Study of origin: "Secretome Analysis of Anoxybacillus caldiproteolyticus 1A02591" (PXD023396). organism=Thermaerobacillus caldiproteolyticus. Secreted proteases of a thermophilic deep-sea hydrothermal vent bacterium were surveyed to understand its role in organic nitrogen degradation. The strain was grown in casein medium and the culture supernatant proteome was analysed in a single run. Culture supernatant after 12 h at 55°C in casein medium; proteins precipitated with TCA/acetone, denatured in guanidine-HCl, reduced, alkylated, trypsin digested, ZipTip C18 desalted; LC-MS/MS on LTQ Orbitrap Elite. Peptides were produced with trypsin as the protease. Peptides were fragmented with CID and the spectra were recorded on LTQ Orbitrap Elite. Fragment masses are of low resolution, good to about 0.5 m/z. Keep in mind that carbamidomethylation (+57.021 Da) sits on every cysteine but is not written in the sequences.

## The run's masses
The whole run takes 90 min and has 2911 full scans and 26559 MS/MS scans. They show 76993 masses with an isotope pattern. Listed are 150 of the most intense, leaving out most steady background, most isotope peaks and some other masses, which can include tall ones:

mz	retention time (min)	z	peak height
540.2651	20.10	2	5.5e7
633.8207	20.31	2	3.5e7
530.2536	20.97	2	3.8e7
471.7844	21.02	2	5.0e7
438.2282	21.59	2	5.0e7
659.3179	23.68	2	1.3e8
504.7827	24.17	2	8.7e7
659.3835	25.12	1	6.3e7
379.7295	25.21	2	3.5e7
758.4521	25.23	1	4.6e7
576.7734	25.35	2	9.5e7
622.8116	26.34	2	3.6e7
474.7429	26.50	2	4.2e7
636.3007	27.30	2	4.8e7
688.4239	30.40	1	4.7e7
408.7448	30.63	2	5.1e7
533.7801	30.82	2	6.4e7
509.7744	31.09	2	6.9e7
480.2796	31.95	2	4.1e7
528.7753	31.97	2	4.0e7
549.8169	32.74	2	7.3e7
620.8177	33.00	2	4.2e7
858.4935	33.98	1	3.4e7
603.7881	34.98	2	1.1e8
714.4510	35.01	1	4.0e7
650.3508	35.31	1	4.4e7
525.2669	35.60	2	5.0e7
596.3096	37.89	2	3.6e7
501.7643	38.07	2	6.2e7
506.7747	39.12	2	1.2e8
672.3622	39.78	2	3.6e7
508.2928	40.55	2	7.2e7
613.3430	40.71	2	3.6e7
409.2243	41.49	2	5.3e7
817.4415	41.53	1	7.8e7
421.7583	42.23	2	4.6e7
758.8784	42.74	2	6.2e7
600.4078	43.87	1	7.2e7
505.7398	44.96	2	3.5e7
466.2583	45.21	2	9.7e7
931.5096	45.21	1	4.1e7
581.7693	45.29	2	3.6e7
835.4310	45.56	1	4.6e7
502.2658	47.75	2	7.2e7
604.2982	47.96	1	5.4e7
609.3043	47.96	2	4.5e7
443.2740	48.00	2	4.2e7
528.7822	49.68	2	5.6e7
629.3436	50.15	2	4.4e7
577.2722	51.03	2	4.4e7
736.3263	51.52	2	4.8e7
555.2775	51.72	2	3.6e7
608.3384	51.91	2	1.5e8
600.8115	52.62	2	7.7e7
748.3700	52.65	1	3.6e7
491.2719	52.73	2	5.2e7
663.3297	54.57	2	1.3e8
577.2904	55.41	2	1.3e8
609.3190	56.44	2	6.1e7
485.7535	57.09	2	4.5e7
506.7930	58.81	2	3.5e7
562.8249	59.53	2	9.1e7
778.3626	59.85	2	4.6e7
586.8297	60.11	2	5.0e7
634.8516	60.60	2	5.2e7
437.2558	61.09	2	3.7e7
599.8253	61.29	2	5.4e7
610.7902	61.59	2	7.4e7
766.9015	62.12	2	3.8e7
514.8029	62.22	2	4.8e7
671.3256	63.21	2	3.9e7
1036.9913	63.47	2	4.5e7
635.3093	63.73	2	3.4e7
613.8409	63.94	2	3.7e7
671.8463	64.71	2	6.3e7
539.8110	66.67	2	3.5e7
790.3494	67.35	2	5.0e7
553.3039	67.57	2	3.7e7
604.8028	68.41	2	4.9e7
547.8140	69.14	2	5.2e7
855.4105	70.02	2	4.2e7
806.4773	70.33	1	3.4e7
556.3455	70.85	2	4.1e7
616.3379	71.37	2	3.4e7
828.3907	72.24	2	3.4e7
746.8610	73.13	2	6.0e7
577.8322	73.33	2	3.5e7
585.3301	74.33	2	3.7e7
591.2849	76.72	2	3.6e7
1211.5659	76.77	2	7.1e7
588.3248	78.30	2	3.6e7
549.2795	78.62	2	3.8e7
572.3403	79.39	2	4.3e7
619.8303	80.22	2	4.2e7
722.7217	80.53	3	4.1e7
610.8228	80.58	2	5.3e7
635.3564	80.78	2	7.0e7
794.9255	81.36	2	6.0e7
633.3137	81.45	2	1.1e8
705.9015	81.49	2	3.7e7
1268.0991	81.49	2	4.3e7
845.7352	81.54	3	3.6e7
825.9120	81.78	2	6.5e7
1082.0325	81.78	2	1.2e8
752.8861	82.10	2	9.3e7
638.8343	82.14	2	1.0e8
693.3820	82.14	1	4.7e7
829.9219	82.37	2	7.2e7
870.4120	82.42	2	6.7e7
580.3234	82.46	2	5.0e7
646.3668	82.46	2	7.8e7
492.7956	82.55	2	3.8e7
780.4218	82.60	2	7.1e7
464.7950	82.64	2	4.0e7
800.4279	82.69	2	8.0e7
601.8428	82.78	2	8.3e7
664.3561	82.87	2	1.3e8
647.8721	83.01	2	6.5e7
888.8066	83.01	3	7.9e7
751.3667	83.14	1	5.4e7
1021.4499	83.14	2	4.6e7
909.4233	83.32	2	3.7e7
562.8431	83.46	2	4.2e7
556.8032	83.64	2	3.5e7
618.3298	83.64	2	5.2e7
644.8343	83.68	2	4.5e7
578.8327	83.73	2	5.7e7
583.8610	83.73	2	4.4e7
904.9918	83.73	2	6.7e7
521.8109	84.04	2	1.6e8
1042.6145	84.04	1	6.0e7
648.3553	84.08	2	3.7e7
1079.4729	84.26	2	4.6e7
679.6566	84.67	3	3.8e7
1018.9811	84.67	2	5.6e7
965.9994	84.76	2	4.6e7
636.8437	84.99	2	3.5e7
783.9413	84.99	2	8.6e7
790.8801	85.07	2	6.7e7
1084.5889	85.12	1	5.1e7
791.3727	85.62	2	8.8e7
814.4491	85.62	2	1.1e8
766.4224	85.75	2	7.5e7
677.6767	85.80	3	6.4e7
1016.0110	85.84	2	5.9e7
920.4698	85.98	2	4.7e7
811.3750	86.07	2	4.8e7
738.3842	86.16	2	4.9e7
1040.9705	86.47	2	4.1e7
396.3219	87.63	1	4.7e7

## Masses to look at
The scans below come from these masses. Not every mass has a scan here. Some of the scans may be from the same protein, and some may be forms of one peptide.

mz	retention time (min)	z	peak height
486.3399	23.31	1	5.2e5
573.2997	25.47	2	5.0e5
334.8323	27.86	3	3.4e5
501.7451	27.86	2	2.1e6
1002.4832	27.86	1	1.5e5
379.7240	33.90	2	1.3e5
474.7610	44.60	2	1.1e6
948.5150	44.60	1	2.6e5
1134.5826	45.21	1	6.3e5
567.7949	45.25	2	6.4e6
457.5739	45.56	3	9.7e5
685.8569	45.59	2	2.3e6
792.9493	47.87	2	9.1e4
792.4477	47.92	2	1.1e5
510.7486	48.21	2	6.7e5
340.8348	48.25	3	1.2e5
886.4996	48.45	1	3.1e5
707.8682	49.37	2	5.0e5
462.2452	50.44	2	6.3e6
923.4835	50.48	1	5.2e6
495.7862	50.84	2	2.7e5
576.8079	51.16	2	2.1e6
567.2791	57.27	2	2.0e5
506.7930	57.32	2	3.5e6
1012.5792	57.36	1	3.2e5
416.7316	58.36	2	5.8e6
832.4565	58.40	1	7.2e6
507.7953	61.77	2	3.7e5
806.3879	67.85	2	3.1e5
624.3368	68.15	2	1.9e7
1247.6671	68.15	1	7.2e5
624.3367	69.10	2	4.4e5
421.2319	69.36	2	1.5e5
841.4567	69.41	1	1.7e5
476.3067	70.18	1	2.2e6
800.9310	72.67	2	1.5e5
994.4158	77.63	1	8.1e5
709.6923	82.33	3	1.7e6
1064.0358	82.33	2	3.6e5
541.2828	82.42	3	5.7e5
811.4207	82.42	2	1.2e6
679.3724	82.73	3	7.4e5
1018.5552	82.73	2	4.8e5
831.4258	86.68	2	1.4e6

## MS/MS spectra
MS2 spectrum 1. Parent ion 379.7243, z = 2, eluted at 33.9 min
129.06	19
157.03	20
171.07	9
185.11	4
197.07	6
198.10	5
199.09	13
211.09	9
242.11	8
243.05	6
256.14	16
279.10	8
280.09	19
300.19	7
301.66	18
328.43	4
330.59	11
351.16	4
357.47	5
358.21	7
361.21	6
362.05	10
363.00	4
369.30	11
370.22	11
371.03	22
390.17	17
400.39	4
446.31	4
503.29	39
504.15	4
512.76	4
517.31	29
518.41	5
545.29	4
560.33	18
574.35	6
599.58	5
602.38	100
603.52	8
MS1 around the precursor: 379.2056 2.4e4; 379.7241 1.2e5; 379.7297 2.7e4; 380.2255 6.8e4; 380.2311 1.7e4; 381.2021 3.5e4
Proposed peptide: GVVIDAGK
Assignment confidence: 75%
Source protein: Type 1 encapsulin shell protein (HNR31_001507, A0A7W0BZS1, Thermaerobacillus caldiproteolyticus), if the peptide is right
Marked peaks:
m/z 129.06: a2+ or y1-H2O+
m/z 157.03: b2+
m/z 256.14: b3+
m/z 301.66: y6++
m/z 369.30: b4+
m/z 371.03: prec-H2O++
m/z 390.17: y4+
m/z 503.29: y5+
m/z 504.15: y5+ M+1
m/z 602.38: y6+
m/z 603.52: y6+ M+1

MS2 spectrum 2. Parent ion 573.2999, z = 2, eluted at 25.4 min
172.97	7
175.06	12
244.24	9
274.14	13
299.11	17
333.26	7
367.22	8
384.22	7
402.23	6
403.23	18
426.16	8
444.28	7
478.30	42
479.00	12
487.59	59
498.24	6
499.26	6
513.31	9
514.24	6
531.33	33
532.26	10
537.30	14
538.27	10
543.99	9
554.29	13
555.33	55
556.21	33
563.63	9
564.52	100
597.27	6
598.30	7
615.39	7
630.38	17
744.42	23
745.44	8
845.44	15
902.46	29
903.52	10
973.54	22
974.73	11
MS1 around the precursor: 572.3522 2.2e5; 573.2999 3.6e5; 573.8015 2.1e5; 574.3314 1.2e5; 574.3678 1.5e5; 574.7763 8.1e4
Proposed peptide: TAAGTNVQEVR
Assignment confidence: 99%
Source protein: Small, acid-soluble spore protein gamma-type (HNR31_003341, A0A7V9Z9L4, Thermaerobacillus caldiproteolyticus)
Marked peaks:
m/z 172.97: b2+
m/z 175.06: y1+
m/z 244.24: b3+
m/z 274.14: y2+
m/z 384.22: b5-H2O+
m/z 402.23: b5+
m/z 403.23: y3+
m/z 478.30: y9-H2O++
m/z 487.59: y9++
m/z 498.24: b6-H2O+
m/z 499.26: b6-NH3+
m/z 513.31: y4-H2O+
m/z 531.33: y4+
m/z 532.26: y4+ M+1
m/z 564.52: prec-H2O++
m/z 597.27: b7-H2O+
m/z 598.30: b7-NH3+
m/z 615.39: b7+
m/z 630.38: y5+
m/z 744.42: y6+
m/z 745.44: y6+ M+1
m/z 845.44: y7+
m/z 902.46: y8+
m/z 903.52: y8+ M+1
m/z 973.54: y9+
m/z 974.73: y9+ M+1

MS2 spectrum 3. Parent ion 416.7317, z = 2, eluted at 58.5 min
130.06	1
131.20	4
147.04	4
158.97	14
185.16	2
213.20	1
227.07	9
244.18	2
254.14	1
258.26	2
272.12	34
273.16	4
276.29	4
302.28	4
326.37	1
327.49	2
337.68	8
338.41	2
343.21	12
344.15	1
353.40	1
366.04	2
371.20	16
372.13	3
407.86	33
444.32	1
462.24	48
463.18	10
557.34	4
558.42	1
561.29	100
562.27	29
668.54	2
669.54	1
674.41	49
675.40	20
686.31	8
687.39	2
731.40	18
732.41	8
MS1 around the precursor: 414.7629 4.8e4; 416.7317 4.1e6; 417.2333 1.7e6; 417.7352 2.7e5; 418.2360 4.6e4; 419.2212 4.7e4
Proposed peptide: TGLVWEK
Assignment confidence: 99%
Source protein: Ribonuclease BN (tRNA processing enzyme) (HNR31_001591, A0A7V9Z694, Thermaerobacillus caldiproteolyticus)
Marked peaks:
m/z 131.20: a2+
m/z 147.04: y1+
m/z 258.26: y2-H2O+
m/z 272.12: b3+
m/z 276.29: y2+
m/z 337.68: y5++
m/z 343.21: a4+
m/z 371.20: b4+
m/z 372.13: b4+ M+1
m/z 407.86: prec-H2O++
m/z 462.24: y3+
m/z 463.18: y3+ M+1
m/z 557.34: b5+
m/z 558.42: b5+ M+1
m/z 561.29: y4+
m/z 562.27: y4+ M+1
m/z 674.41: y5+
m/z 675.40: y5+ M+1
m/z 686.31: b6+
m/z 687.39: b6+ M+1
m/z 731.40: y6+
m/z 732.41: y6+ M+1

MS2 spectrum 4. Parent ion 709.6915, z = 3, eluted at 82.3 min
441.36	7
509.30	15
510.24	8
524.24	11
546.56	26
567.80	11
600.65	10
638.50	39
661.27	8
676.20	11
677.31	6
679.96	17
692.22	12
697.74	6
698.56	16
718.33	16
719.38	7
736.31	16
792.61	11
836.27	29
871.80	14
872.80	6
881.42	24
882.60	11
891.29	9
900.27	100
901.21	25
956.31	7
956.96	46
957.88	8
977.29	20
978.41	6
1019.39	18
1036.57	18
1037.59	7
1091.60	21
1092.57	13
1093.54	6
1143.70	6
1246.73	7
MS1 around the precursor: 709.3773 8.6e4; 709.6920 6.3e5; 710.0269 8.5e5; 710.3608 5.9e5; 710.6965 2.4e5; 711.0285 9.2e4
Proposed peptide: TNLGASLHELPIYGHSFDR
Assignment confidence: 99%
Source protein: Ribonuclease BN (tRNA processing enzyme) (HNR31_001591, A0A7V9Z694, Thermaerobacillus caldiproteolyticus)
Marked peaks:
m/z 441.36: y7++
m/z 524.24: y4+
m/z 546.56: y9++
m/z 567.80: b11++
m/z 600.65: y16+++
m/z 661.27: y5+
m/z 676.20: y18+++
m/z 718.33: y6+
m/z 719.38: y6+ M+1
m/z 736.31: y12++
m/z 792.61: y13++
m/z 836.27: y14++
m/z 871.80: y15++
m/z 881.42: y7+
m/z 882.60: y7+ M+1
m/z 900.27: y16++
m/z 956.96: y17++
m/z 977.29: b18++
m/z 1036.57: b10+
m/z 1037.59: b10+ M+1
m/z 1091.60: y9+
m/z 1092.57: y9+ M+1
m/z 1246.73: b12+

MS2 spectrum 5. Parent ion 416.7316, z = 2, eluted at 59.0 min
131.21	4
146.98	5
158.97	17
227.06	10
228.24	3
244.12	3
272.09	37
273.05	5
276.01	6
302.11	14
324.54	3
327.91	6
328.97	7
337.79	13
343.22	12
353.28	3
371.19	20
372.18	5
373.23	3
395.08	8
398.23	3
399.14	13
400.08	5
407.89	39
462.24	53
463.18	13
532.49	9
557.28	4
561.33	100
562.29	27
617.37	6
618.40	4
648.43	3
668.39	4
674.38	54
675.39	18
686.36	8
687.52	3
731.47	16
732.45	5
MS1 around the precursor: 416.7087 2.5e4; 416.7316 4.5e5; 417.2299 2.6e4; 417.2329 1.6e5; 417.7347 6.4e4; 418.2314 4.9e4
The same precursor as scan 3. Shared peaks include scan 3's b6+, y1+, y2+, y3+, y4+, y5+, y5++ and y6+.
Proposed peptide: TGLVWEK
Assignment confidence: 99%
Source protein: Ribonuclease BN (tRNA processing enzyme) (HNR31_001591, A0A7V9Z694, Thermaerobacillus caldiproteolyticus)
Marked peaks:
m/z 131.21: a2+
m/z 146.98: y1+
m/z 244.12: a3+
m/z 272.09: b3+
m/z 276.01: y2+
m/z 337.79: y5++
m/z 343.22: a4+
m/z 353.28: b4-H2O+
m/z 371.19: b4+
m/z 372.18: b4+ M+1
m/z 407.89: prec-H2O++
m/z 462.24: y3+
m/z 463.18: y3+ M+1
m/z 557.28: b5+
m/z 561.33: y4+
m/z 562.29: y4+ M+1
m/z 668.39: b6-H2O+
m/z 674.38: y5+
m/z 675.39: y5+ M+1
m/z 686.36: b6+
m/z 687.52: b6+ M+1
m/z 731.47: y6+
m/z 732.45: y6+ M+1

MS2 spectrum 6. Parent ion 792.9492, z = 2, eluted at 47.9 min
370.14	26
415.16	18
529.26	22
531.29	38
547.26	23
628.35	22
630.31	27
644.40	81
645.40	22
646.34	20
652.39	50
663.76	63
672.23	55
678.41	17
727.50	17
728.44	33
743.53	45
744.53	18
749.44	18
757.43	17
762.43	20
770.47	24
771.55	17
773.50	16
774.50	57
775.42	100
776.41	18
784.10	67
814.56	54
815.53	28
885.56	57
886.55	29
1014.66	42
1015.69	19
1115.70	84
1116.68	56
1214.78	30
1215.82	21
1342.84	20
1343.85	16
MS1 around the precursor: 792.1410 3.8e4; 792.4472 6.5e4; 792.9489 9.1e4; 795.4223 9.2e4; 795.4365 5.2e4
Proposed peptide: LQQVTEAAVLNNRK isolated at M+1
Assignment confidence: 99%
Source protein: Ribonuclease J (rnj, A0A7V9Z516, Thermaerobacillus caldiproteolyticus)
Marked peaks:
m/z 370.14: b3+
m/z 531.29: y4+
m/z 644.40: y5+
m/z 645.40: y5+ M+1
m/z 672.23: y12++
m/z 743.53: y6+
m/z 744.53: y6+ M+1
m/z 770.47: b7+
m/z 814.56: y7+
m/z 815.53: y7+ M+1
m/z 885.56: y8+
m/z 886.55: y8+ M+1
m/z 1014.66: y9+
m/z 1015.69: y9+ M+1
m/z 1115.70: y10+
m/z 1116.68: y10+ M+1
m/z 1214.78: y11+
m/z 1215.82: y11+ M+1
m/z 1342.84: y12+
m/z 1343.85: y12+ M+1

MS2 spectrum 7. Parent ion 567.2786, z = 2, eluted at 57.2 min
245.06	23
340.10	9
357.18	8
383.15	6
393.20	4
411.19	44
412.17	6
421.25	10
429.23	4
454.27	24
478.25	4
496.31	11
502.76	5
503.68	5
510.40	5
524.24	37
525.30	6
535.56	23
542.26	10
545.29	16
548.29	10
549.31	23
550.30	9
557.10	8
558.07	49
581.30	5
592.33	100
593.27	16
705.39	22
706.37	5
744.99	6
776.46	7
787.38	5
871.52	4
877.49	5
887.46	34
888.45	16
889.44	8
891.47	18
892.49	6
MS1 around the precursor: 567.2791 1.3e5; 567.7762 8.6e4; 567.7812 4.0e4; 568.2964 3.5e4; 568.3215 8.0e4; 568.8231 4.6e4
Proposed peptide: EIDALGGEMAK
Assignment confidence: 99%
Source protein: tRNA uridine 5-carboxymethylaminomethyl modification enzyme MnmG (mnmG, A0A7V9Z5E3, Thermaerobacillus caldiproteolyticus)
Marked peaks:
m/z 340.10: b3-H2O+
m/z 411.19: b4-H2O+
m/z 429.23: b4+
m/z 478.25: y4+
m/z 502.76: y10++
m/z 524.24: b5-H2O+
m/z 542.26: b5+
m/z 558.07: prec-H2O++
m/z 581.30: b6-H2O+
m/z 592.33: y6+
m/z 593.27: y6+ M+1
m/z 705.39: y7+
m/z 706.37: y7+ M+1
m/z 776.46: y8+
m/z 891.47: y9+
m/z 892.49: y9+ M+1

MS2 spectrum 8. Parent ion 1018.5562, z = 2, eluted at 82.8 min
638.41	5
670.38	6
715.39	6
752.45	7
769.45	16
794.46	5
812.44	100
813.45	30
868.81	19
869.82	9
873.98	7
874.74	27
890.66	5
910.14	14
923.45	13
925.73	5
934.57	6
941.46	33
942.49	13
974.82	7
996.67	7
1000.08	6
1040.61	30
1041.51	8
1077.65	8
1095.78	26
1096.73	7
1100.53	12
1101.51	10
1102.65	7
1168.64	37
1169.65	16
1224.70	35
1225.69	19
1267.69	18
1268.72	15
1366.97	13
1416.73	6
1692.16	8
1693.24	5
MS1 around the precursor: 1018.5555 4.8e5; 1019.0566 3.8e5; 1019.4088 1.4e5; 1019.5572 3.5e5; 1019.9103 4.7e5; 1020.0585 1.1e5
Proposed peptide: LADLGAEVVKVEPPTGDLGR
Assignment confidence: 90%
Source protein: Crotonobetainyl-CoA:carnitine CoA-transferase CaiB-like acyl-CoA transferase (HNR31_003427, A0A7W0C141, Thermaerobacillus caldiproteolyticus)
Marked peaks:
m/z 670.38: b7+
m/z 715.39: y7+
m/z 752.45: b8-NH3+
m/z 769.45: b8+
m/z 794.46: y8-H2O+
m/z 812.44: y8+
m/z 813.45: y8+ M+1
m/z 868.81: b9+ or y17++
m/z 923.45: y9-H2O+
m/z 941.46: y9+
m/z 942.49: y9+ M+1
m/z 996.67: b10+
m/z 1040.61: y10+
m/z 1041.51: y10+ M+1
m/z 1077.65: b11-H2O+
m/z 1095.78: b11+
m/z 1096.73: b11+ M+1
m/z 1168.64: y11+
m/z 1169.65: y11+ M+1
m/z 1224.70: b12+
m/z 1225.69: b12+ M+1
m/z 1267.69: y12+
m/z 1268.72: y12+ M+1
m/z 1366.97: y13+
m/z 1692.16: b17+
m/z 1693.24: b17+ M+1

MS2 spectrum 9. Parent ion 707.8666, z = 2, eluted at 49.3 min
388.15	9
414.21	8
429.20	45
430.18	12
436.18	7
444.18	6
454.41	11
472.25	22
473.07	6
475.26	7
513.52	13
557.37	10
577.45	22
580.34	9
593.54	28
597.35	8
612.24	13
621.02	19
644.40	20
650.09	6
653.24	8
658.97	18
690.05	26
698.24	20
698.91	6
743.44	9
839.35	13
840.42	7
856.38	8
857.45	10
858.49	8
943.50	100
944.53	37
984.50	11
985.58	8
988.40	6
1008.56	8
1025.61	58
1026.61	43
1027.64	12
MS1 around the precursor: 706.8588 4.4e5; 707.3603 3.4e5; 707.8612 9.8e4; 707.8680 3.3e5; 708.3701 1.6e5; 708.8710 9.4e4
Proposed peptide: SSSPIPGNTVSVNR
Assignment confidence: 70%
Source protein: Ribonuclease J (rnj, A0A7V9Z516, Thermaerobacillus caldiproteolyticus), if the peptide is right
Marked peaks:
m/z 388.15: y3+
m/z 444.18: a5+
m/z 454.41: b5-H2O+
m/z 472.25: b5+
m/z 473.07: b5+ M+1
m/z 475.26: y4+
m/z 557.37: y5-NH3+
m/z 577.45: y11++
m/z 621.02: y12++
m/z 698.91: prec-H2O++
m/z 943.50: y9+
m/z 944.53: y9+ M+1

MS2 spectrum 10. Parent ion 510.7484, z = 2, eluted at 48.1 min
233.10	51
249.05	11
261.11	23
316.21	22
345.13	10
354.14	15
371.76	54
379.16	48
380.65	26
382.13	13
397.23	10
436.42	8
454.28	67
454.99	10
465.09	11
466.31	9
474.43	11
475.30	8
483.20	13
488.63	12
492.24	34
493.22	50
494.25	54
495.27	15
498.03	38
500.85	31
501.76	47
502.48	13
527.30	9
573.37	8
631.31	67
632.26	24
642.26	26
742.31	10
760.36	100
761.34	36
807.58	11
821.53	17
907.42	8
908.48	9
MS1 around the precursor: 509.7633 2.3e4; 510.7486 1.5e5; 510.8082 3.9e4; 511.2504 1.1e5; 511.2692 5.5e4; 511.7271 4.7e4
Proposed peptide: LFEHDGFR
Assignment confidence: 99%
Source protein: Ribonuclease BN (tRNA processing enzyme) (HNR31_001591, A0A7V9Z694, Thermaerobacillus caldiproteolyticus)
Marked peaks:
m/z 233.10: a2+
m/z 261.11: b2+
m/z 316.21: y5++
m/z 379.16: y3+
m/z 380.65: y6++
m/z 454.28: y7++
m/z 494.25: y4+
m/z 495.27: y4+ M+1
m/z 501.76: prec-H2O++
m/z 527.30: b4+
m/z 631.31: y5+
m/z 632.26: y5+ M+1
m/z 642.26: b5+
m/z 742.31: y6-H2O+
m/z 760.36: y6+
m/z 761.34: y6+ M+1
m/z 907.42: y7+

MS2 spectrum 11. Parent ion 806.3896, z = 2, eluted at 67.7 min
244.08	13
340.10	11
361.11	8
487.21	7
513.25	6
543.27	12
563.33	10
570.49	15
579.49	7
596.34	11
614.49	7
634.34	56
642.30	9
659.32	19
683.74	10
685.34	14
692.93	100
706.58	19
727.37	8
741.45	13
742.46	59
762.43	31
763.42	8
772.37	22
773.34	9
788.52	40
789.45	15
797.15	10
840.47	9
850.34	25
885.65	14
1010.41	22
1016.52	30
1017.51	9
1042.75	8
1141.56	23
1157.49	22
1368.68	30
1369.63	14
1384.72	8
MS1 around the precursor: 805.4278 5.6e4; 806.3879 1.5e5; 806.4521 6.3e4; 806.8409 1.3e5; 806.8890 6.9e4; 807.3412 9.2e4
Proposed peptide: LNPDGVMLSN[+0.9840]GPGDPK
Assignment confidence: 99%
Source protein: Carbamoyl phosphate synthase small chain (carA, A0A7W0BXI8, Thermaerobacillus caldiproteolyticus)
Marked peaks:
m/z 244.08: y2+
m/z 513.25: y5+
m/z 570.49: y6+
m/z 579.49: b6-NH3+
m/z 596.34: b6+
m/z 685.34: y7+
m/z 692.93: y14++
m/z 727.37: b7+
m/z 772.37: y8+
m/z 773.34: y8+ M+1
m/z 840.47: b8+
m/z 885.65: y9+
m/z 1016.52: y10+
m/z 1017.51: y10+ M+1
m/z 1368.68: b14+
m/z 1369.63: b14+ M+1
m/z 1384.72: y14+

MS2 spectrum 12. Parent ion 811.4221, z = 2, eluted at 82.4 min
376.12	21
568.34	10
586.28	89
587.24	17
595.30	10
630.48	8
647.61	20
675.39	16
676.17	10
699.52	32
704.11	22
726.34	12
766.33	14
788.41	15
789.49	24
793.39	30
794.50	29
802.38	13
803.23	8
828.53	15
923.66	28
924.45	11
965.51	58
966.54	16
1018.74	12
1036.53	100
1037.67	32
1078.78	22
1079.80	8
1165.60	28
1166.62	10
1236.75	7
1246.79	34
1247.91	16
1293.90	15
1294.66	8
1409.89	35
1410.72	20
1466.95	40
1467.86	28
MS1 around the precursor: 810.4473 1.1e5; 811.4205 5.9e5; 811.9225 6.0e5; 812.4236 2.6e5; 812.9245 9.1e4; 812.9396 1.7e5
Relative to scan 4, the neutral mass is about 505.22 Da lighter. The peaks in common include scan 4's b10+ and b12+. Shifted by that mass, divided by the ion's charge: scan 4's y7+ to 376.12 (y3+ here), y9+ to 586.28 (y5+ here), y16++ to 647.61 (y12++ here), y17++ to 704.11 (y13++ here).
Proposed peptide: TNLGASLHELPIYGH
Assignment confidence: 99%
Source protein: Ribonuclease BN (tRNA processing enzyme) (HNR31_001591, A0A7V9Z694, Thermaerobacillus caldiproteolyticus)
Marked peaks:
m/z 376.12: y3+
m/z 568.34: y5-H2O+
m/z 586.28: y5+
m/z 587.24: y5+ M+1
m/z 647.61: y12++
m/z 699.52: y6+
m/z 704.11: y13++
m/z 802.38: prec-H2O++
m/z 828.53: y7+
m/z 923.66: b9+
m/z 965.51: y8+
m/z 966.54: y8+ M+1
m/z 1018.74: b10-H2O+
m/z 1036.53: b10+
m/z 1037.67: b10+ M+1
m/z 1078.78: y9+
m/z 1079.80: y9+ M+1
m/z 1165.60: y10+
m/z 1166.62: y10+ M+1
m/z 1236.75: y11+
m/z 1246.79: b12+
m/z 1247.91: b12+ M+1
m/z 1293.90: y12+
m/z 1409.89: b13+
m/z 1410.72: b13+ M+1
m/z 1466.95: b14+
m/z 1467.86: b14+ M+1

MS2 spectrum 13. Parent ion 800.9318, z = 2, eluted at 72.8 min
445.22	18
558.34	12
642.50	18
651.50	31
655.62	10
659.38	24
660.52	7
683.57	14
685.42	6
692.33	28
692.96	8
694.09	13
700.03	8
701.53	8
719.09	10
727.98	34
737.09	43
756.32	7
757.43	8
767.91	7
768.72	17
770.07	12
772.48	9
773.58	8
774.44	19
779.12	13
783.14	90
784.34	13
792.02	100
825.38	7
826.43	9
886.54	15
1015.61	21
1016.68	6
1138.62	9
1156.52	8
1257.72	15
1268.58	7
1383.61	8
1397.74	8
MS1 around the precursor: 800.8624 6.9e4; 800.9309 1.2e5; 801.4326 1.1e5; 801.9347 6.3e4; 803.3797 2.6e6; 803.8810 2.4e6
Proposed peptide: TLENQENLTLLQGK
Assignment confidence: 99%
Source protein: tRNA uridine 5-carboxymethylaminomethyl modification enzyme MnmG (mnmG, A0A7V9Z5E3, Thermaerobacillus caldiproteolyticus)
Marked peaks:
m/z 445.22: y4+
m/z 558.34: y5+
m/z 659.38: y6+
m/z 660.52: y6+ M+1
m/z 694.09: y12++
m/z 772.48: y7+
m/z 792.02: prec-H2O++
m/z 886.54: y8+
m/z 1015.61: y9+
m/z 1016.68: y9+ M+1
m/z 1138.62: b10-H2O+
m/z 1156.52: b10+
m/z 1257.72: y11+
m/z 1397.74: b12+

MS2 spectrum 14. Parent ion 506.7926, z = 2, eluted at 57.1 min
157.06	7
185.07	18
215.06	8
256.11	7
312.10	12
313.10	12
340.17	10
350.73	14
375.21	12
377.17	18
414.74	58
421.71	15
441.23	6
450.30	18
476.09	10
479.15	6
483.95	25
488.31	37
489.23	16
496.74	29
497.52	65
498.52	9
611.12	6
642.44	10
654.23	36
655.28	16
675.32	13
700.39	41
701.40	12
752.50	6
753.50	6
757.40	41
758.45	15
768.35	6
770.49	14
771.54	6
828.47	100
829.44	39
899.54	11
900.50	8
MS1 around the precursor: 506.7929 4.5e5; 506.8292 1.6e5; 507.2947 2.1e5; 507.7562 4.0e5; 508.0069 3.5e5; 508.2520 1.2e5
Proposed peptide: IAAGPDIISR
Assignment confidence: 99%
Source protein: Ribonuclease J (rnj, A0A7V9Z516, Thermaerobacillus caldiproteolyticus)
Marked peaks:
m/z 185.07: b2+
m/z 256.11: b3+
m/z 350.73: y6++
m/z 375.21: y3+
m/z 414.74: y8++
m/z 441.23: y9-H2O++
m/z 450.30: y9++
m/z 488.31: y4+
m/z 489.23: y4+ M+1
m/z 497.52: prec-H2O++
m/z 700.39: y6+
m/z 701.40: y6+ M+1
m/z 757.40: y7+
m/z 758.45: y7+ M+1
m/z 828.47: y8+
m/z 829.44: y8+ M+1
m/z 899.54: y9+
m/z 900.50: y9+ M+1

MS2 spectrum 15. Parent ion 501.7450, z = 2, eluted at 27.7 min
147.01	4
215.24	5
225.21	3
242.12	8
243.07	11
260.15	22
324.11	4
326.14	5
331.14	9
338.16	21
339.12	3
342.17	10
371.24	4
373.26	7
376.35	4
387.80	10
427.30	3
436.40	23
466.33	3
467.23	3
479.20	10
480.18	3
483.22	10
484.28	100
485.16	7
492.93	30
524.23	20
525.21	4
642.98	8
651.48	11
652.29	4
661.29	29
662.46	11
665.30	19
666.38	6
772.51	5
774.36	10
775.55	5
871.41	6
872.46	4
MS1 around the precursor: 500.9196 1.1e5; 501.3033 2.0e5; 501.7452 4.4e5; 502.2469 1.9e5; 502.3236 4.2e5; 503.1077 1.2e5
Proposed peptide: MPIHGEYR
Assignment confidence: 99%
Source protein: Ribonuclease J (rnj, A0A7V9Z516, Thermaerobacillus caldiproteolyticus)
Marked peaks:
m/z 324.11: b3-H2O+
m/z 331.14: y5++
m/z 338.16: y2+
m/z 342.17: b3+
m/z 387.80: y6++
m/z 436.40: y7++
m/z 467.23: y3+
m/z 479.20: b4+
m/z 480.18: b4+ M+1
m/z 492.93: prec-H2O++
m/z 524.23: y4+
m/z 525.21: y4+ M+1
m/z 661.29: y5+
m/z 662.46: y5+ M+1
m/z 665.30: b6+
m/z 666.38: b6+ M+1
m/z 774.36: y6+
m/z 775.55: y6+ M+1
m/z 871.41: y7+
m/z 872.46: y7+ M+1

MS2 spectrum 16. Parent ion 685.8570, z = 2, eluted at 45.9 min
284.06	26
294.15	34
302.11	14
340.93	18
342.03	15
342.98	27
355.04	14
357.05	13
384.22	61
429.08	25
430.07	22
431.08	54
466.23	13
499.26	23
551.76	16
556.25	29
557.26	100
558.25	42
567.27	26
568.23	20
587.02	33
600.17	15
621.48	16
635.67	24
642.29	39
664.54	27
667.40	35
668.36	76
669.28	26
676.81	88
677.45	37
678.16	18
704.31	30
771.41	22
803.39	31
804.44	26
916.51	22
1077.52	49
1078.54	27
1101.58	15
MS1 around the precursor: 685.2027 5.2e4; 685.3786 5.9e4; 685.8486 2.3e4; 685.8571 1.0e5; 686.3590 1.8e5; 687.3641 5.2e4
Proposed peptide: TPAGQIVHTGDFK
Assignment confidence: 99%
Source protein: Ribonuclease J (rnj, A0A7V9Z516, Thermaerobacillus caldiproteolyticus)
Marked peaks:
m/z 294.15: y2+
m/z 466.23: y4+
m/z 551.76: y10++
m/z 567.27: y5+
m/z 587.02: y11++
m/z 667.40: b7+
m/z 676.81: prec-H2O++
m/z 704.31: y6+
m/z 803.39: y7+
m/z 804.44: b8+
m/z 916.51: y8+
m/z 1077.52: b11+
m/z 1078.54: b11+ M+1
m/z 1101.58: y10+

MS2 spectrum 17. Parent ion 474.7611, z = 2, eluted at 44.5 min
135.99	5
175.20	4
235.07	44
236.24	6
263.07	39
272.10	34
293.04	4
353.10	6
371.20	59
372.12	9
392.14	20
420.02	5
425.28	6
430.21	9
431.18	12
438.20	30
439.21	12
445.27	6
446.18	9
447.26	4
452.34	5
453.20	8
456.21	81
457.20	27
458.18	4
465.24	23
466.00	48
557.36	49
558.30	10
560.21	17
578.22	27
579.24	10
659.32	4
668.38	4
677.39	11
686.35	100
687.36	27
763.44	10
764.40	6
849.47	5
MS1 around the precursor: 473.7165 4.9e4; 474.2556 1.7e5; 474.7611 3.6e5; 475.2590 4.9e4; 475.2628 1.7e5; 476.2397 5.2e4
Proposed peptide: VYESVVPR
Assignment confidence: 99%
Source protein: Type 1 encapsulin shell protein (HNR31_001507, A0A7W0BZS1, Thermaerobacillus caldiproteolyticus)
Marked peaks:
m/z 135.99: immonium Y
m/z 175.20: y1+
m/z 235.07: a2+
m/z 263.07: b2+
m/z 272.10: y2+
m/z 353.10: y3-H2O+
m/z 371.20: y3+
m/z 372.12: y3+ M+1
m/z 392.14: b3+
m/z 425.28: y7++
m/z 452.34: y4-H2O+
m/z 453.20: y4-NH3+
m/z 466.00: prec-H2O++
m/z 557.36: y5+
m/z 558.30: y5+ M+1
m/z 560.21: b5-H2O+
m/z 578.22: b5+
m/z 579.24: b5+ M+1
m/z 659.32: b6-H2O+
m/z 668.38: y6-H2O+
m/z 677.39: b6+
m/z 686.35: y6+
m/z 687.36: y6+ M+1
m/z 849.47: y7+

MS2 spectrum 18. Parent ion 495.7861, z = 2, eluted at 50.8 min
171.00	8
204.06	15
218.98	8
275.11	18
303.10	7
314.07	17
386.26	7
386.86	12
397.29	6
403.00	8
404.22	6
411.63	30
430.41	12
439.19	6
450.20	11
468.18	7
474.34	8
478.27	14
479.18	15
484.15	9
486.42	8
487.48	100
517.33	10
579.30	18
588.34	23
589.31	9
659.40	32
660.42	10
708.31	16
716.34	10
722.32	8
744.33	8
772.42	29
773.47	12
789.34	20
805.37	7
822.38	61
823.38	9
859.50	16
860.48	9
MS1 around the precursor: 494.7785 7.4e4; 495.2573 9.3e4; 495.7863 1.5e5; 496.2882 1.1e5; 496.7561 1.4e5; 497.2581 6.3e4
Proposed peptide: MSLAALEKK
Assignment confidence: 99%
Source protein: Crotonobetainyl-CoA:carnitine CoA-transferase CaiB-like acyl-CoA transferase (HNR31_003427, A0A7W0C141, Thermaerobacillus caldiproteolyticus)
Marked peaks:
m/z 218.98: b2+
m/z 275.11: y2+
m/z 314.07: b3-H2O+
m/z 386.26: y3-H2O+
m/z 386.86: y7++
m/z 404.22: y3+
m/z 430.41: y8++
m/z 474.34: b5+
m/z 517.33: y4+
m/z 588.34: y5+
m/z 589.31: y5+ M+1
m/z 659.40: y6+
m/z 660.42: y6+ M+1
m/z 716.34: b7+
m/z 772.42: y7+
m/z 773.47: y7+ M+1
m/z 859.50: y8+
m/z 860.48: y8+ M+1

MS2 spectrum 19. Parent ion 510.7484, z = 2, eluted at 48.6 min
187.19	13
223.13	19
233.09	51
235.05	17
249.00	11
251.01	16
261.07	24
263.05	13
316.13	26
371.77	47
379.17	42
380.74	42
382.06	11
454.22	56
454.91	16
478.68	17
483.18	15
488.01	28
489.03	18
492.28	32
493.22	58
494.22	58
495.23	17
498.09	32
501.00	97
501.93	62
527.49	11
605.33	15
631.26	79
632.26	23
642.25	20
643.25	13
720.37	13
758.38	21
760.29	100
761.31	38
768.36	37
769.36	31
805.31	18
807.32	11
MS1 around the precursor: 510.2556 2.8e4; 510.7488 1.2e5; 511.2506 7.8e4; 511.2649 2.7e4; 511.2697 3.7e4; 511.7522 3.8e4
The same precursor as scan 10. Shared peaks include that scan's b5+, y3+, y4+, y5+, y5++, y6+, y6++ and y7++.
Proposed peptide: LFEHDGFR
Assignment confidence: 99%
Source protein: Ribonuclease BN (tRNA processing enzyme) (HNR31_001591, A0A7V9Z694, Thermaerobacillus caldiproteolyticus)
Marked peaks:
m/z 233.09: a2+
m/z 261.07: b2+
m/z 316.13: y5++
m/z 379.17: y3+
m/z 380.74: y6++
m/z 454.22: y7++
m/z 494.22: y4+
m/z 495.23: y4+ M+1
m/z 631.26: y5+
m/z 632.26: y5+ M+1
m/z 642.25: b5+
m/z 760.29: y6+
m/z 761.31: y6+ M+1

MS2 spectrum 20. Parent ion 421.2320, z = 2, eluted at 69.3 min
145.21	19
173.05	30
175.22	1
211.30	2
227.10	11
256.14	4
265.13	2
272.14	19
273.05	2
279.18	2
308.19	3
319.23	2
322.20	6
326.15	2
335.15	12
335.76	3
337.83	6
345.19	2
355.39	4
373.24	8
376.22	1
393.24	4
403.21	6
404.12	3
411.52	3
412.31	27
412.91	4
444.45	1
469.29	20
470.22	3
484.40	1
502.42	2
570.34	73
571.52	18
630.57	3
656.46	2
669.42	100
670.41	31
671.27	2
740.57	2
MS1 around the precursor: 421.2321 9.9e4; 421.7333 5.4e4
Proposed peptide: TAVTFFR
Assignment confidence: 99%
Source protein: Ribonuclease J (rnj, A0A7V9Z516, Thermaerobacillus caldiproteolyticus)
Marked peaks:
m/z 145.21: a2+
m/z 173.05: b2+
m/z 272.14: b3+
m/z 322.20: y2+
m/z 335.15: y5++
m/z 345.19: a4+
m/z 373.24: b4+
m/z 412.31: prec-H2O++
m/z 469.29: y3+
m/z 470.22: y3+ M+1
m/z 502.42: b5-H2O+
m/z 570.34: y4+
m/z 571.52: y4+ M+1
m/z 669.42: y5+
m/z 670.41: y5+ M+1

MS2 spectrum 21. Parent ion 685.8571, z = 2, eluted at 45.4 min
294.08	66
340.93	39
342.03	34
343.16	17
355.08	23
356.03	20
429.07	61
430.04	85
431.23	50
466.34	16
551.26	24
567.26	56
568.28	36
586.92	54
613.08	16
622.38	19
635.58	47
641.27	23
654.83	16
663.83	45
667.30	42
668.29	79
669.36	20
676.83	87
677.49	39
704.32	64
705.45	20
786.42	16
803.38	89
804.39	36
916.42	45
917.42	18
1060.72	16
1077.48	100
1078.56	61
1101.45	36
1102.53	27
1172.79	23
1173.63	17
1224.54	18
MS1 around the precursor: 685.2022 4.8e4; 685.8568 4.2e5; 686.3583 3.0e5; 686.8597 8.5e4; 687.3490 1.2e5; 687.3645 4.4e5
Same precursor as scan 16. Recurring here: that scan's y2+, y4+, y5+, y6+, y7+, y8+, y10+ and y11++.
Proposed peptide: TPAGQIVHTGDFK
Assignment confidence: 99%
Source protein: Ribonuclease J (rnj, A0A7V9Z516, Thermaerobacillus caldiproteolyticus)
Marked peaks:
m/z 294.08: y2+
m/z 466.34: y4+
m/z 551.26: b6-NH3+ or y10++
m/z 567.26: y5+
m/z 586.92: y11++
m/z 635.58: y12++
m/z 667.30: b7+
m/z 676.83: prec-H2O++
m/z 704.32: y6+
m/z 705.45: y6+ M+1
m/z 786.42: b8-H2O+
m/z 803.38: y7+
m/z 916.42: y8+
m/z 917.42: y8+ M+1
m/z 1077.48: b11+
m/z 1078.56: b11+ M+1
m/z 1101.45: y10+
m/z 1102.53: y10+ M+1
m/z 1224.54: b12+

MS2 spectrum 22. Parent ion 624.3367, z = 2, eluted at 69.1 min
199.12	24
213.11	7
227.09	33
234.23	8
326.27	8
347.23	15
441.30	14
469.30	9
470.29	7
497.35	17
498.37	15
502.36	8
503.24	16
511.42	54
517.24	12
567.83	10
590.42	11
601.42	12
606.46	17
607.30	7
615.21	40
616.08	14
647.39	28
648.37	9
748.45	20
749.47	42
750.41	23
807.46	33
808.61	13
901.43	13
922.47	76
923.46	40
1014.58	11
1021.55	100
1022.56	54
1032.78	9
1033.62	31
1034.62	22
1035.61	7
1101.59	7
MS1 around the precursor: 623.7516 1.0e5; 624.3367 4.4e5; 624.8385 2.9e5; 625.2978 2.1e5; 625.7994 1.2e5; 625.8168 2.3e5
Proposed peptide: LLVDCGSGVLSK
Assignment confidence: 99%
Source protein: Ribonuclease BN (tRNA processing enzyme) (HNR31_001591, A0A7V9Z694, Thermaerobacillus caldiproteolyticus)
Marked peaks:
m/z 199.12: a2+
m/z 227.09: b2+
m/z 234.23: y2+
m/z 326.27: b3+
m/z 347.23: y3+
m/z 441.30: b4+
m/z 502.36: y10-H2O++
m/z 503.24: y5+
m/z 511.42: y10++
m/z 567.83: y11++
m/z 590.42: y6+
m/z 601.42: b5+
m/z 615.21: prec-H2O++
m/z 647.39: y7+
m/z 648.37: y7+ M+1
m/z 807.46: y8+
m/z 808.61: y8+ M+1
m/z 901.43: b9+
m/z 922.47: y9+
m/z 923.46: y9+ M+1
m/z 1014.58: b10+
m/z 1021.55: y10+
m/z 1022.56: y10+ M+1
m/z 1101.59: b11+

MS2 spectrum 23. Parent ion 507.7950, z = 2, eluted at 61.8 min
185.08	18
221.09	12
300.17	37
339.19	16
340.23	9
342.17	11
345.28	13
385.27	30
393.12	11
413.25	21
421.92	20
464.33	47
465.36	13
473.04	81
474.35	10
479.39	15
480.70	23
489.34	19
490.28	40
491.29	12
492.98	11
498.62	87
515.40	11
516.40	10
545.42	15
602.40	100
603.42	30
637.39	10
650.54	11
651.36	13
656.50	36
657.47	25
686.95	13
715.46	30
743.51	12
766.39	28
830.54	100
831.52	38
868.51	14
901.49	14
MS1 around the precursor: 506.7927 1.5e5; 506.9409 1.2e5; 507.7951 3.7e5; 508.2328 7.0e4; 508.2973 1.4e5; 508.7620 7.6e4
Proposed peptide: LADLGAEVVK
Assignment confidence: 99%
Source protein: Crotonobetainyl-CoA:carnitine CoA-transferase CaiB-like acyl-CoA transferase (HNR31_003427, A0A7W0C141, Thermaerobacillus caldiproteolyticus)
Marked peaks:
m/z 185.08: b2+
m/z 300.17: b3+
m/z 345.28: y3+
m/z 385.27: a4+
m/z 413.25: b4+
m/z 474.35: y4+
m/z 498.62: prec-H2O++
m/z 545.42: y5+
m/z 602.40: y6+
m/z 603.42: y6+ M+1
m/z 715.46: y7+
m/z 830.54: y8+
m/z 831.52: y8+ M+1
m/z 868.51: b9+
m/z 901.49: y9+

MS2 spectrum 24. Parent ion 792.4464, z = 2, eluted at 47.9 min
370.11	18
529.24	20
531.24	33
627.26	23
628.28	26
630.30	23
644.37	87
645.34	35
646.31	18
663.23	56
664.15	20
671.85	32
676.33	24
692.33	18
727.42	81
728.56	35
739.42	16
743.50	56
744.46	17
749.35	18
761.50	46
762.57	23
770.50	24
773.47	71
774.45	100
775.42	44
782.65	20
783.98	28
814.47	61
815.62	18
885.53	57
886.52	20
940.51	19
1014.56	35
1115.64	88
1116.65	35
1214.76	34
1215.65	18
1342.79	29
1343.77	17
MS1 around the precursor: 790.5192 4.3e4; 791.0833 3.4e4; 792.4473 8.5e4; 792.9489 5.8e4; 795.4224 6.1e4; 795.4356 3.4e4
Proposed peptide: LQQVTEAAVLNNRK
Assignment confidence: 99%
Source protein: Ribonuclease J (rnj, A0A7V9Z516, Thermaerobacillus caldiproteolyticus)
Marked peaks:
m/z 370.11: b3+
m/z 531.24: y4+
m/z 644.37: y5+
m/z 645.34: y5+ M+1
m/z 671.85: y12++
m/z 743.50: y6+
m/z 744.46: y6+ M+1
m/z 770.50: b7+
m/z 814.47: y7+
m/z 815.62: y7+ M+1
m/z 885.53: y8+
m/z 886.52: y8+ M+1
m/z 940.51: b9+
m/z 1014.56: y9+
m/z 1115.64: y10+
m/z 1116.65: y10+ M+1
m/z 1214.76: y11+
m/z 1215.65: y11+ M+1
m/z 1342.79: y12+
m/z 1343.77: y12+ M+1

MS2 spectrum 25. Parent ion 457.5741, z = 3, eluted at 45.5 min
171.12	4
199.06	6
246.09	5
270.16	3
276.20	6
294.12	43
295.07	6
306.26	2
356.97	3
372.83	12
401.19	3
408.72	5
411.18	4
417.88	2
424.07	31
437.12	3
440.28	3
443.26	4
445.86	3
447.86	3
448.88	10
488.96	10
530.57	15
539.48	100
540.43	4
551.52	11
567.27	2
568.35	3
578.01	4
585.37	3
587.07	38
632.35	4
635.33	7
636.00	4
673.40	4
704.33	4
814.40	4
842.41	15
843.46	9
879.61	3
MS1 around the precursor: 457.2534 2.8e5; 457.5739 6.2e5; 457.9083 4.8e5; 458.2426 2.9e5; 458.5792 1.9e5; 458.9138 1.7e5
The same neutral mass as scan 21, at another charge and at about the same time. Shared peaks include that scan's y2+, y5+, y6+, y11++ and y12++.
Proposed peptide: TPAGQIVHTGDFK
Assignment confidence: 99%
Source protein: Ribonuclease J (rnj, A0A7V9Z516, Thermaerobacillus caldiproteolyticus)
Marked peaks:
m/z 171.12: a2+
m/z 199.06: b2+
m/z 270.16: b3+
m/z 294.12: y2+
m/z 424.07: y12+++
m/z 437.12: b5-H2O+
m/z 530.57: b11-H2O++ or b11-NH3++
m/z 539.48: b11++
m/z 551.52: y10++
m/z 567.27: y5+
m/z 568.35: b6+
m/z 587.07: y11++
m/z 635.33: y12++
m/z 704.33: y6+

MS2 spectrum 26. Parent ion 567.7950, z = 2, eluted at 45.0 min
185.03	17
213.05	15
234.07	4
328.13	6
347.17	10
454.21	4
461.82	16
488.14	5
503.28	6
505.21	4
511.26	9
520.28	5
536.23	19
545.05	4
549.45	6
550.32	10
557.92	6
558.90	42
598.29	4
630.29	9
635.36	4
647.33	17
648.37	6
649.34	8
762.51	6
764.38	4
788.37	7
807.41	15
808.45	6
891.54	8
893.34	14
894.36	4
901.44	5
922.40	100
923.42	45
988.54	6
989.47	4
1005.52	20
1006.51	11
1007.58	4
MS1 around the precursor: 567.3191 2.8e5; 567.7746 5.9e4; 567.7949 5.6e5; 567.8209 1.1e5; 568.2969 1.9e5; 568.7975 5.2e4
Compared with scan 22, the neutral mass is about 113.08 Da lighter. Shared peaks include that scan's y2+, y3+, y5+, y7+, y8+, y9+ and y10++. Moved by the same mass: scan 22's b3+ to 213.05 (b2+ here), b4+ to 328.13 (b3+ here), b5+ to 488.14 (b4+ here), b9+ to 788.37 (b8+ here), b10+ to 901.44 (b9+ here).
Proposed peptide: LVDCGSGVLSK
Assignment confidence: 99%
Source protein: Ribonuclease BN (tRNA processing enzyme) (HNR31_001591, A0A7V9Z694, Thermaerobacillus caldiproteolyticus)
Marked peaks:
m/z 185.03: a2+
m/z 213.05: b2+
m/z 234.07: y2+
m/z 328.13: b3+
m/z 347.17: y3+
m/z 461.82: y9++
m/z 488.14: b4+
m/z 503.28: y5+
m/z 511.26: y10++
m/z 545.05: b5+
m/z 558.90: prec-H2O++
m/z 630.29: y7-NH3+
m/z 647.33: y7+
m/z 648.37: y7+ M+1
m/z 788.37: b8+
m/z 807.41: y8+
m/z 808.45: y8+ M+1
m/z 901.44: b9+
m/z 922.40: y9+
m/z 923.42: y9+ M+1
m/z 988.54: b10+
m/z 989.47: b10+ M+1

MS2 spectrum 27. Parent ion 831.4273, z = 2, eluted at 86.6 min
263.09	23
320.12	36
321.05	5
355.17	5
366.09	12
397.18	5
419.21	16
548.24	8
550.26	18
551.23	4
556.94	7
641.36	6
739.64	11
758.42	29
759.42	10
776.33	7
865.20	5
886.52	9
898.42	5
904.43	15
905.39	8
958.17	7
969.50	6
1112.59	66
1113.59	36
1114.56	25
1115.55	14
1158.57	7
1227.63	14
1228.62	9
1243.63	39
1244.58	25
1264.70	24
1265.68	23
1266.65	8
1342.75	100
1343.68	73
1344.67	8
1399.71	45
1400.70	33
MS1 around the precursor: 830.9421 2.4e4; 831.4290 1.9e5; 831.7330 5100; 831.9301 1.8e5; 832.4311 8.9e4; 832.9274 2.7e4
Proposed peptide: AISYDPEKPLEVGPF
Assignment confidence: 99%
Source protein: Ribonuclease BN (tRNA processing enzyme) (HNR31_001591, A0A7V9Z694, Thermaerobacillus caldiproteolyticus)
Marked peaks:
m/z 263.09: y2+
m/z 320.12: y3+
m/z 419.21: y4+
m/z 548.24: y5+
m/z 550.26: b5+
m/z 551.23: b5+ M+1
m/z 556.94: y10++
m/z 739.64: y13++
m/z 758.42: y7+
m/z 759.42: y7+ M+1
m/z 776.33: b7+
m/z 886.52: y8+
m/z 904.43: b8+
m/z 905.39: b8+ M+1
m/z 1112.59: y10+
m/z 1113.59: y10+ M+1
m/z 1227.63: y11+
m/z 1228.62: y11+ M+1
m/z 1243.63: b11+
m/z 1244.58: b11+ M+1
m/z 1342.75: b12+
m/z 1343.68: b12+ M+1
m/z 1399.71: b13+
m/z 1400.70: b13+ M+1

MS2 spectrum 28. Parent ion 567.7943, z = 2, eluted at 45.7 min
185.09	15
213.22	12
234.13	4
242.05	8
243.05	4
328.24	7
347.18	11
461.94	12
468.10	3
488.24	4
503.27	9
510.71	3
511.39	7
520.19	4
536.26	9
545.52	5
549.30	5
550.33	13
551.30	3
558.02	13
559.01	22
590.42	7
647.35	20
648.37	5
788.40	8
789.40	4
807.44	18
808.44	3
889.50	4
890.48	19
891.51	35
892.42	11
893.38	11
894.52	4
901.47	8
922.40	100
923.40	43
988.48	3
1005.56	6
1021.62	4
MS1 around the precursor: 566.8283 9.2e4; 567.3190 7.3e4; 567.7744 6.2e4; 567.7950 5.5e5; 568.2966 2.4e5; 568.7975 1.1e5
Same precursor as scan 26. The peaks in common include scan 26's y2+, y3+, y5+, y7+, y8+, y9+, y9++ and y10++.
Proposed peptide: LVDCGSGVLSK
Assignment confidence: 99%
Source protein: Ribonuclease BN (tRNA processing enzyme) (HNR31_001591, A0A7V9Z694, Thermaerobacillus caldiproteolyticus)
Marked peaks:
m/z 185.09: a2+
m/z 213.22: b2+
m/z 234.13: y2+
m/z 328.24: b3+
m/z 347.18: y3+
m/z 461.94: y9++
m/z 488.24: b4+
m/z 503.27: y5+
m/z 511.39: y10++
m/z 559.01: prec-H2O++
m/z 590.42: y6+
m/z 647.35: y7+
m/z 648.37: y7+ M+1
m/z 788.40: b8+
m/z 807.44: y8+
m/z 808.44: y8+ M+1
m/z 901.47: b9+
m/z 922.40: y9+
m/z 923.40: y9+ M+1
m/z 988.48: b10+
m/z 1021.62: y10+

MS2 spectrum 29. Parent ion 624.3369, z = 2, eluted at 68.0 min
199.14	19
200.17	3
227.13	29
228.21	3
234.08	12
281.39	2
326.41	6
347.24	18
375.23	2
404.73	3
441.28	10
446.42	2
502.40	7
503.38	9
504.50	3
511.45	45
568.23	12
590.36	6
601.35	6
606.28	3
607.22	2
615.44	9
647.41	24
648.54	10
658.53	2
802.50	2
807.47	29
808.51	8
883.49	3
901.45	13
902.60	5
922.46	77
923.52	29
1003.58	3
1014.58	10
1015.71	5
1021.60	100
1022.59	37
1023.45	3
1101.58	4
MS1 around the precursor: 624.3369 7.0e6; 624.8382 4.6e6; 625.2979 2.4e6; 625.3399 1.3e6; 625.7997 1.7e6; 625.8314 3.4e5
Same precursor as scan 22. Recurring here: that scan's y5+, y6+, y7+, y8+, y9+, y10+, y10++ and y11++.
Proposed peptide: LLVDCGSGVLSK
Assignment confidence: 99%
Source protein: Ribonuclease BN (tRNA processing enzyme) (HNR31_001591, A0A7V9Z694, Thermaerobacillus caldiproteolyticus)
Marked peaks:
m/z 199.14: a2+
m/z 227.13: b2+
m/z 234.08: y2+
m/z 326.41: b3+
m/z 347.24: y3+
m/z 441.28: b4+
m/z 446.42: y4+
m/z 502.40: y10-H2O++
m/z 503.38: y5+
m/z 504.50: y5+ M+1
m/z 511.45: y10++
m/z 568.23: y11++
m/z 590.36: y6+
m/z 601.35: b5+
m/z 615.44: prec-H2O++
m/z 647.41: y7+
m/z 648.54: y7+ M+1
m/z 658.53: b6+
m/z 802.50: b8+
m/z 807.47: y8+
m/z 808.51: y8+ M+1
m/z 883.49: b9-H2O+
m/z 901.45: b9+
m/z 902.60: b9+ M+1
m/z 922.46: y9+
m/z 923.52: y9+ M+1
m/z 1003.58: y10-H2O+
m/z 1014.58: b10+
m/z 1015.71: b10+ M+1
m/z 1021.60: y10+
m/z 1022.59: y10+ M+1
m/z 1101.58: b11+

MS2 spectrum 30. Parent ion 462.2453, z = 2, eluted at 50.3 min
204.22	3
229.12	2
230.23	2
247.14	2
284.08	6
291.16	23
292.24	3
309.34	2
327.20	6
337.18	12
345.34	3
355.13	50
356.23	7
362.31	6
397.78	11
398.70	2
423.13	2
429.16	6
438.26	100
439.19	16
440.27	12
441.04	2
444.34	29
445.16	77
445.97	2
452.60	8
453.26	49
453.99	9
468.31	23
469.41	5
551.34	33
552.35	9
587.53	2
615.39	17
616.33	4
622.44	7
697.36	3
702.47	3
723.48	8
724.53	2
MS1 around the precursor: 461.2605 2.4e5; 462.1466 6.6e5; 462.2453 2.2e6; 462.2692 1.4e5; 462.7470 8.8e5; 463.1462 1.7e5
Proposed peptide: EATALFSGK
Assignment confidence: 99%
Source protein: Ribonuclease BN (tRNA processing enzyme) (HNR31_001591, A0A7V9Z694, Thermaerobacillus caldiproteolyticus)
Marked peaks:
m/z 204.22: y2+
m/z 284.08: b3-H2O+
m/z 291.16: y3+
m/z 355.13: b4-H2O+
m/z 356.23: b4-H2O+ M+1
m/z 362.31: y7++
m/z 397.78: y8++
m/z 438.26: y4+
m/z 439.19: y4+ M+1
m/z 453.26: prec-H2O++
m/z 468.31: b5-H2O+
m/z 469.41: b5-H2O+ M+1
m/z 551.34: y5+
m/z 552.35: y5+ M+1
m/z 615.39: b6-H2O+
m/z 616.33: b6-H2O+ M+1
m/z 622.44: y6+
m/z 702.47: b7-H2O+
m/z 723.48: y7+
m/z 724.53: y7+ M+1

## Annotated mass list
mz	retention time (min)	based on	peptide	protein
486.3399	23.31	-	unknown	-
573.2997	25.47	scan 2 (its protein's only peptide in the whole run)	TAAGTNVQEVR	Small, acid-soluble spore protein gamma-type (A0A7V9Z9L4) (rests on one peptide)
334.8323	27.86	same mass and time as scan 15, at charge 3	MPIHGEYR	rnj
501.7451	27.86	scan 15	MPIHGEYR	rnj
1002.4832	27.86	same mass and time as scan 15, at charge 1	MPIHGEYR	rnj
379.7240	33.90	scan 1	GVVIDAGK (uncertain)	Type 1 encapsulin shell protein (A0A7W0BZS1), if the peptide is right
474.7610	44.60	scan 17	VYESVVPR	Type 1 encapsulin shell protein (A0A7W0BZS1)
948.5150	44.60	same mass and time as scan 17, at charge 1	VYESVVPR	Type 1 encapsulin shell protein (A0A7W0BZS1)
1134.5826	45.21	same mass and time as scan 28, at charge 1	LVDCGSGVLSK	Ribonuclease BN (tRNA processing enzyme) (A0A7V9Z694)
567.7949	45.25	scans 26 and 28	LVDCGSGVLSK	Ribonuclease BN (tRNA processing enzyme) (A0A7V9Z694)
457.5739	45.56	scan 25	TPAGQIVHTGDFK	rnj
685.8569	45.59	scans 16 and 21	TPAGQIVHTGDFK	rnj
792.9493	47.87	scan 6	LQQVTEAAVLNNRK isolated at M+1	rnj
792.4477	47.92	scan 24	LQQVTEAAVLNNRK	rnj
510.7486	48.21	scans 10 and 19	LFEHDGFR	Ribonuclease BN (tRNA processing enzyme) (A0A7V9Z694)
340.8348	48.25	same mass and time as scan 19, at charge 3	LFEHDGFR	Ribonuclease BN (tRNA processing enzyme) (A0A7V9Z694)
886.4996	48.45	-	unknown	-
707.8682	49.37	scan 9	SSSPIPGNTVSVNR (uncertain)	rnj, if the peptide is right
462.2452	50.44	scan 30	EATALFSGK	Ribonuclease BN (tRNA processing enzyme) (A0A7V9Z694)
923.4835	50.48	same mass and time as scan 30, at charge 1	EATALFSGK	Ribonuclease BN (tRNA processing enzyme) (A0A7V9Z694)
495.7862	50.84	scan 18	MSLAALEKK	Crotonobetainyl-CoA:carnitine CoA-transferase CaiB-like acyl-CoA transferase (A0A7W0C141)
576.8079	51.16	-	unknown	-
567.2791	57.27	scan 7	EIDALGGEMAK	mnmG
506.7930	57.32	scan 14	IAAGPDIISR	rnj
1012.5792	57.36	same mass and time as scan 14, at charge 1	IAAGPDIISR	rnj
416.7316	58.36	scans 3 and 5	TGLVWEK	Ribonuclease BN (tRNA processing enzyme) (A0A7V9Z694)
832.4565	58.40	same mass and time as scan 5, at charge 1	TGLVWEK	Ribonuclease BN (tRNA processing enzyme) (A0A7V9Z694)
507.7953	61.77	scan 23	LADLGAEVVK	Crotonobetainyl-CoA:carnitine CoA-transferase CaiB-like acyl-CoA transferase (A0A7W0C141)
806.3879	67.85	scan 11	LNPDGVMLSN[+0.9840]GPGDPK	carA
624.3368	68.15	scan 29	LLVDCGSGVLSK	Ribonuclease BN (tRNA processing enzyme) (A0A7V9Z694)
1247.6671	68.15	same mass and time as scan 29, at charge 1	LLVDCGSGVLSK	Ribonuclease BN (tRNA processing enzyme) (A0A7V9Z694)
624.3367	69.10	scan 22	LLVDCGSGVLSK	Ribonuclease BN (tRNA processing enzyme) (A0A7V9Z694)
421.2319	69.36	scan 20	TAVTFFR	rnj
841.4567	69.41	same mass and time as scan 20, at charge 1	TAVTFFR	rnj
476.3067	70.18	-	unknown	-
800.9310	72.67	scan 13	TLENQENLTLLQGK	mnmG
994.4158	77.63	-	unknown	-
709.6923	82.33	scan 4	TNLGASLHELPIYGHSFDR	Ribonuclease BN (tRNA processing enzyme) (A0A7V9Z694)
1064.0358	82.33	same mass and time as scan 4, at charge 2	TNLGASLHELPIYGHSFDR	Ribonuclease BN (tRNA processing enzyme) (A0A7V9Z694)
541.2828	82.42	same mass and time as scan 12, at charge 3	TNLGASLHELPIYGH	Ribonuclease BN (tRNA processing enzyme) (A0A7V9Z694)
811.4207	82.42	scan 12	TNLGASLHELPIYGH	Ribonuclease BN (tRNA processing enzyme) (A0A7V9Z694)
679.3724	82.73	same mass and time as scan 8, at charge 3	LADLGAEVVKVEPPTGDLGR	Crotonobetainyl-CoA:carnitine CoA-transferase CaiB-like acyl-CoA transferase (A0A7W0C141)
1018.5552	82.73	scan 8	LADLGAEVVKVEPPTGDLGR	Crotonobetainyl-CoA:carnitine CoA-transferase CaiB-like acyl-CoA transferase (A0A7W0C141)
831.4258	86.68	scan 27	AISYDPEKPLEVGPF	Ribonuclease BN (tRNA processing enzyme) (A0A7V9Z694)

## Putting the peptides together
- Scans 3, 4, 5, 10, 12, 19, 22, 26, 27, 28, 29 and 30: 8 peptides of Ribonuclease BN (tRNA processing enzyme) (HNR31_001591, A0A7V9Z694, Thermaerobacillus caldiproteolyticus). These scans cover residues 23-42, 79-97, 111-125, 224-232 and 238-244 of its 244 residues.
- Scans 6, 14, 15, 16, 20, 21, 24 and 25: 5 peptides of Ribonuclease J (rnj, A0A7V9Z516, Thermaerobacillus caldiproteolyticus). These scans cover residues 133-139, 154-166, 238-251, 387-394 and 480-489 of its 555 residues. Scan 9 may belong here too.
- Scans 7 and 13: 2 peptides of tRNA uridine 5-carboxymethylaminomethyl modification enzyme MnmG (mnmG, A0A7V9Z5E3, Thermaerobacillus caldiproteolyticus). These scans cover residues 63-73 and 112-125 of its 629 residues.
- Scans 8, 18 and 23: 3 peptides of Crotonobetainyl-CoA:carnitine CoA-transferase CaiB-like acyl-CoA transferase (HNR31_003427, A0A7W0C141, Thermaerobacillus caldiproteolyticus). These scans cover residues 23-42 and 233-241 of its 359 residues.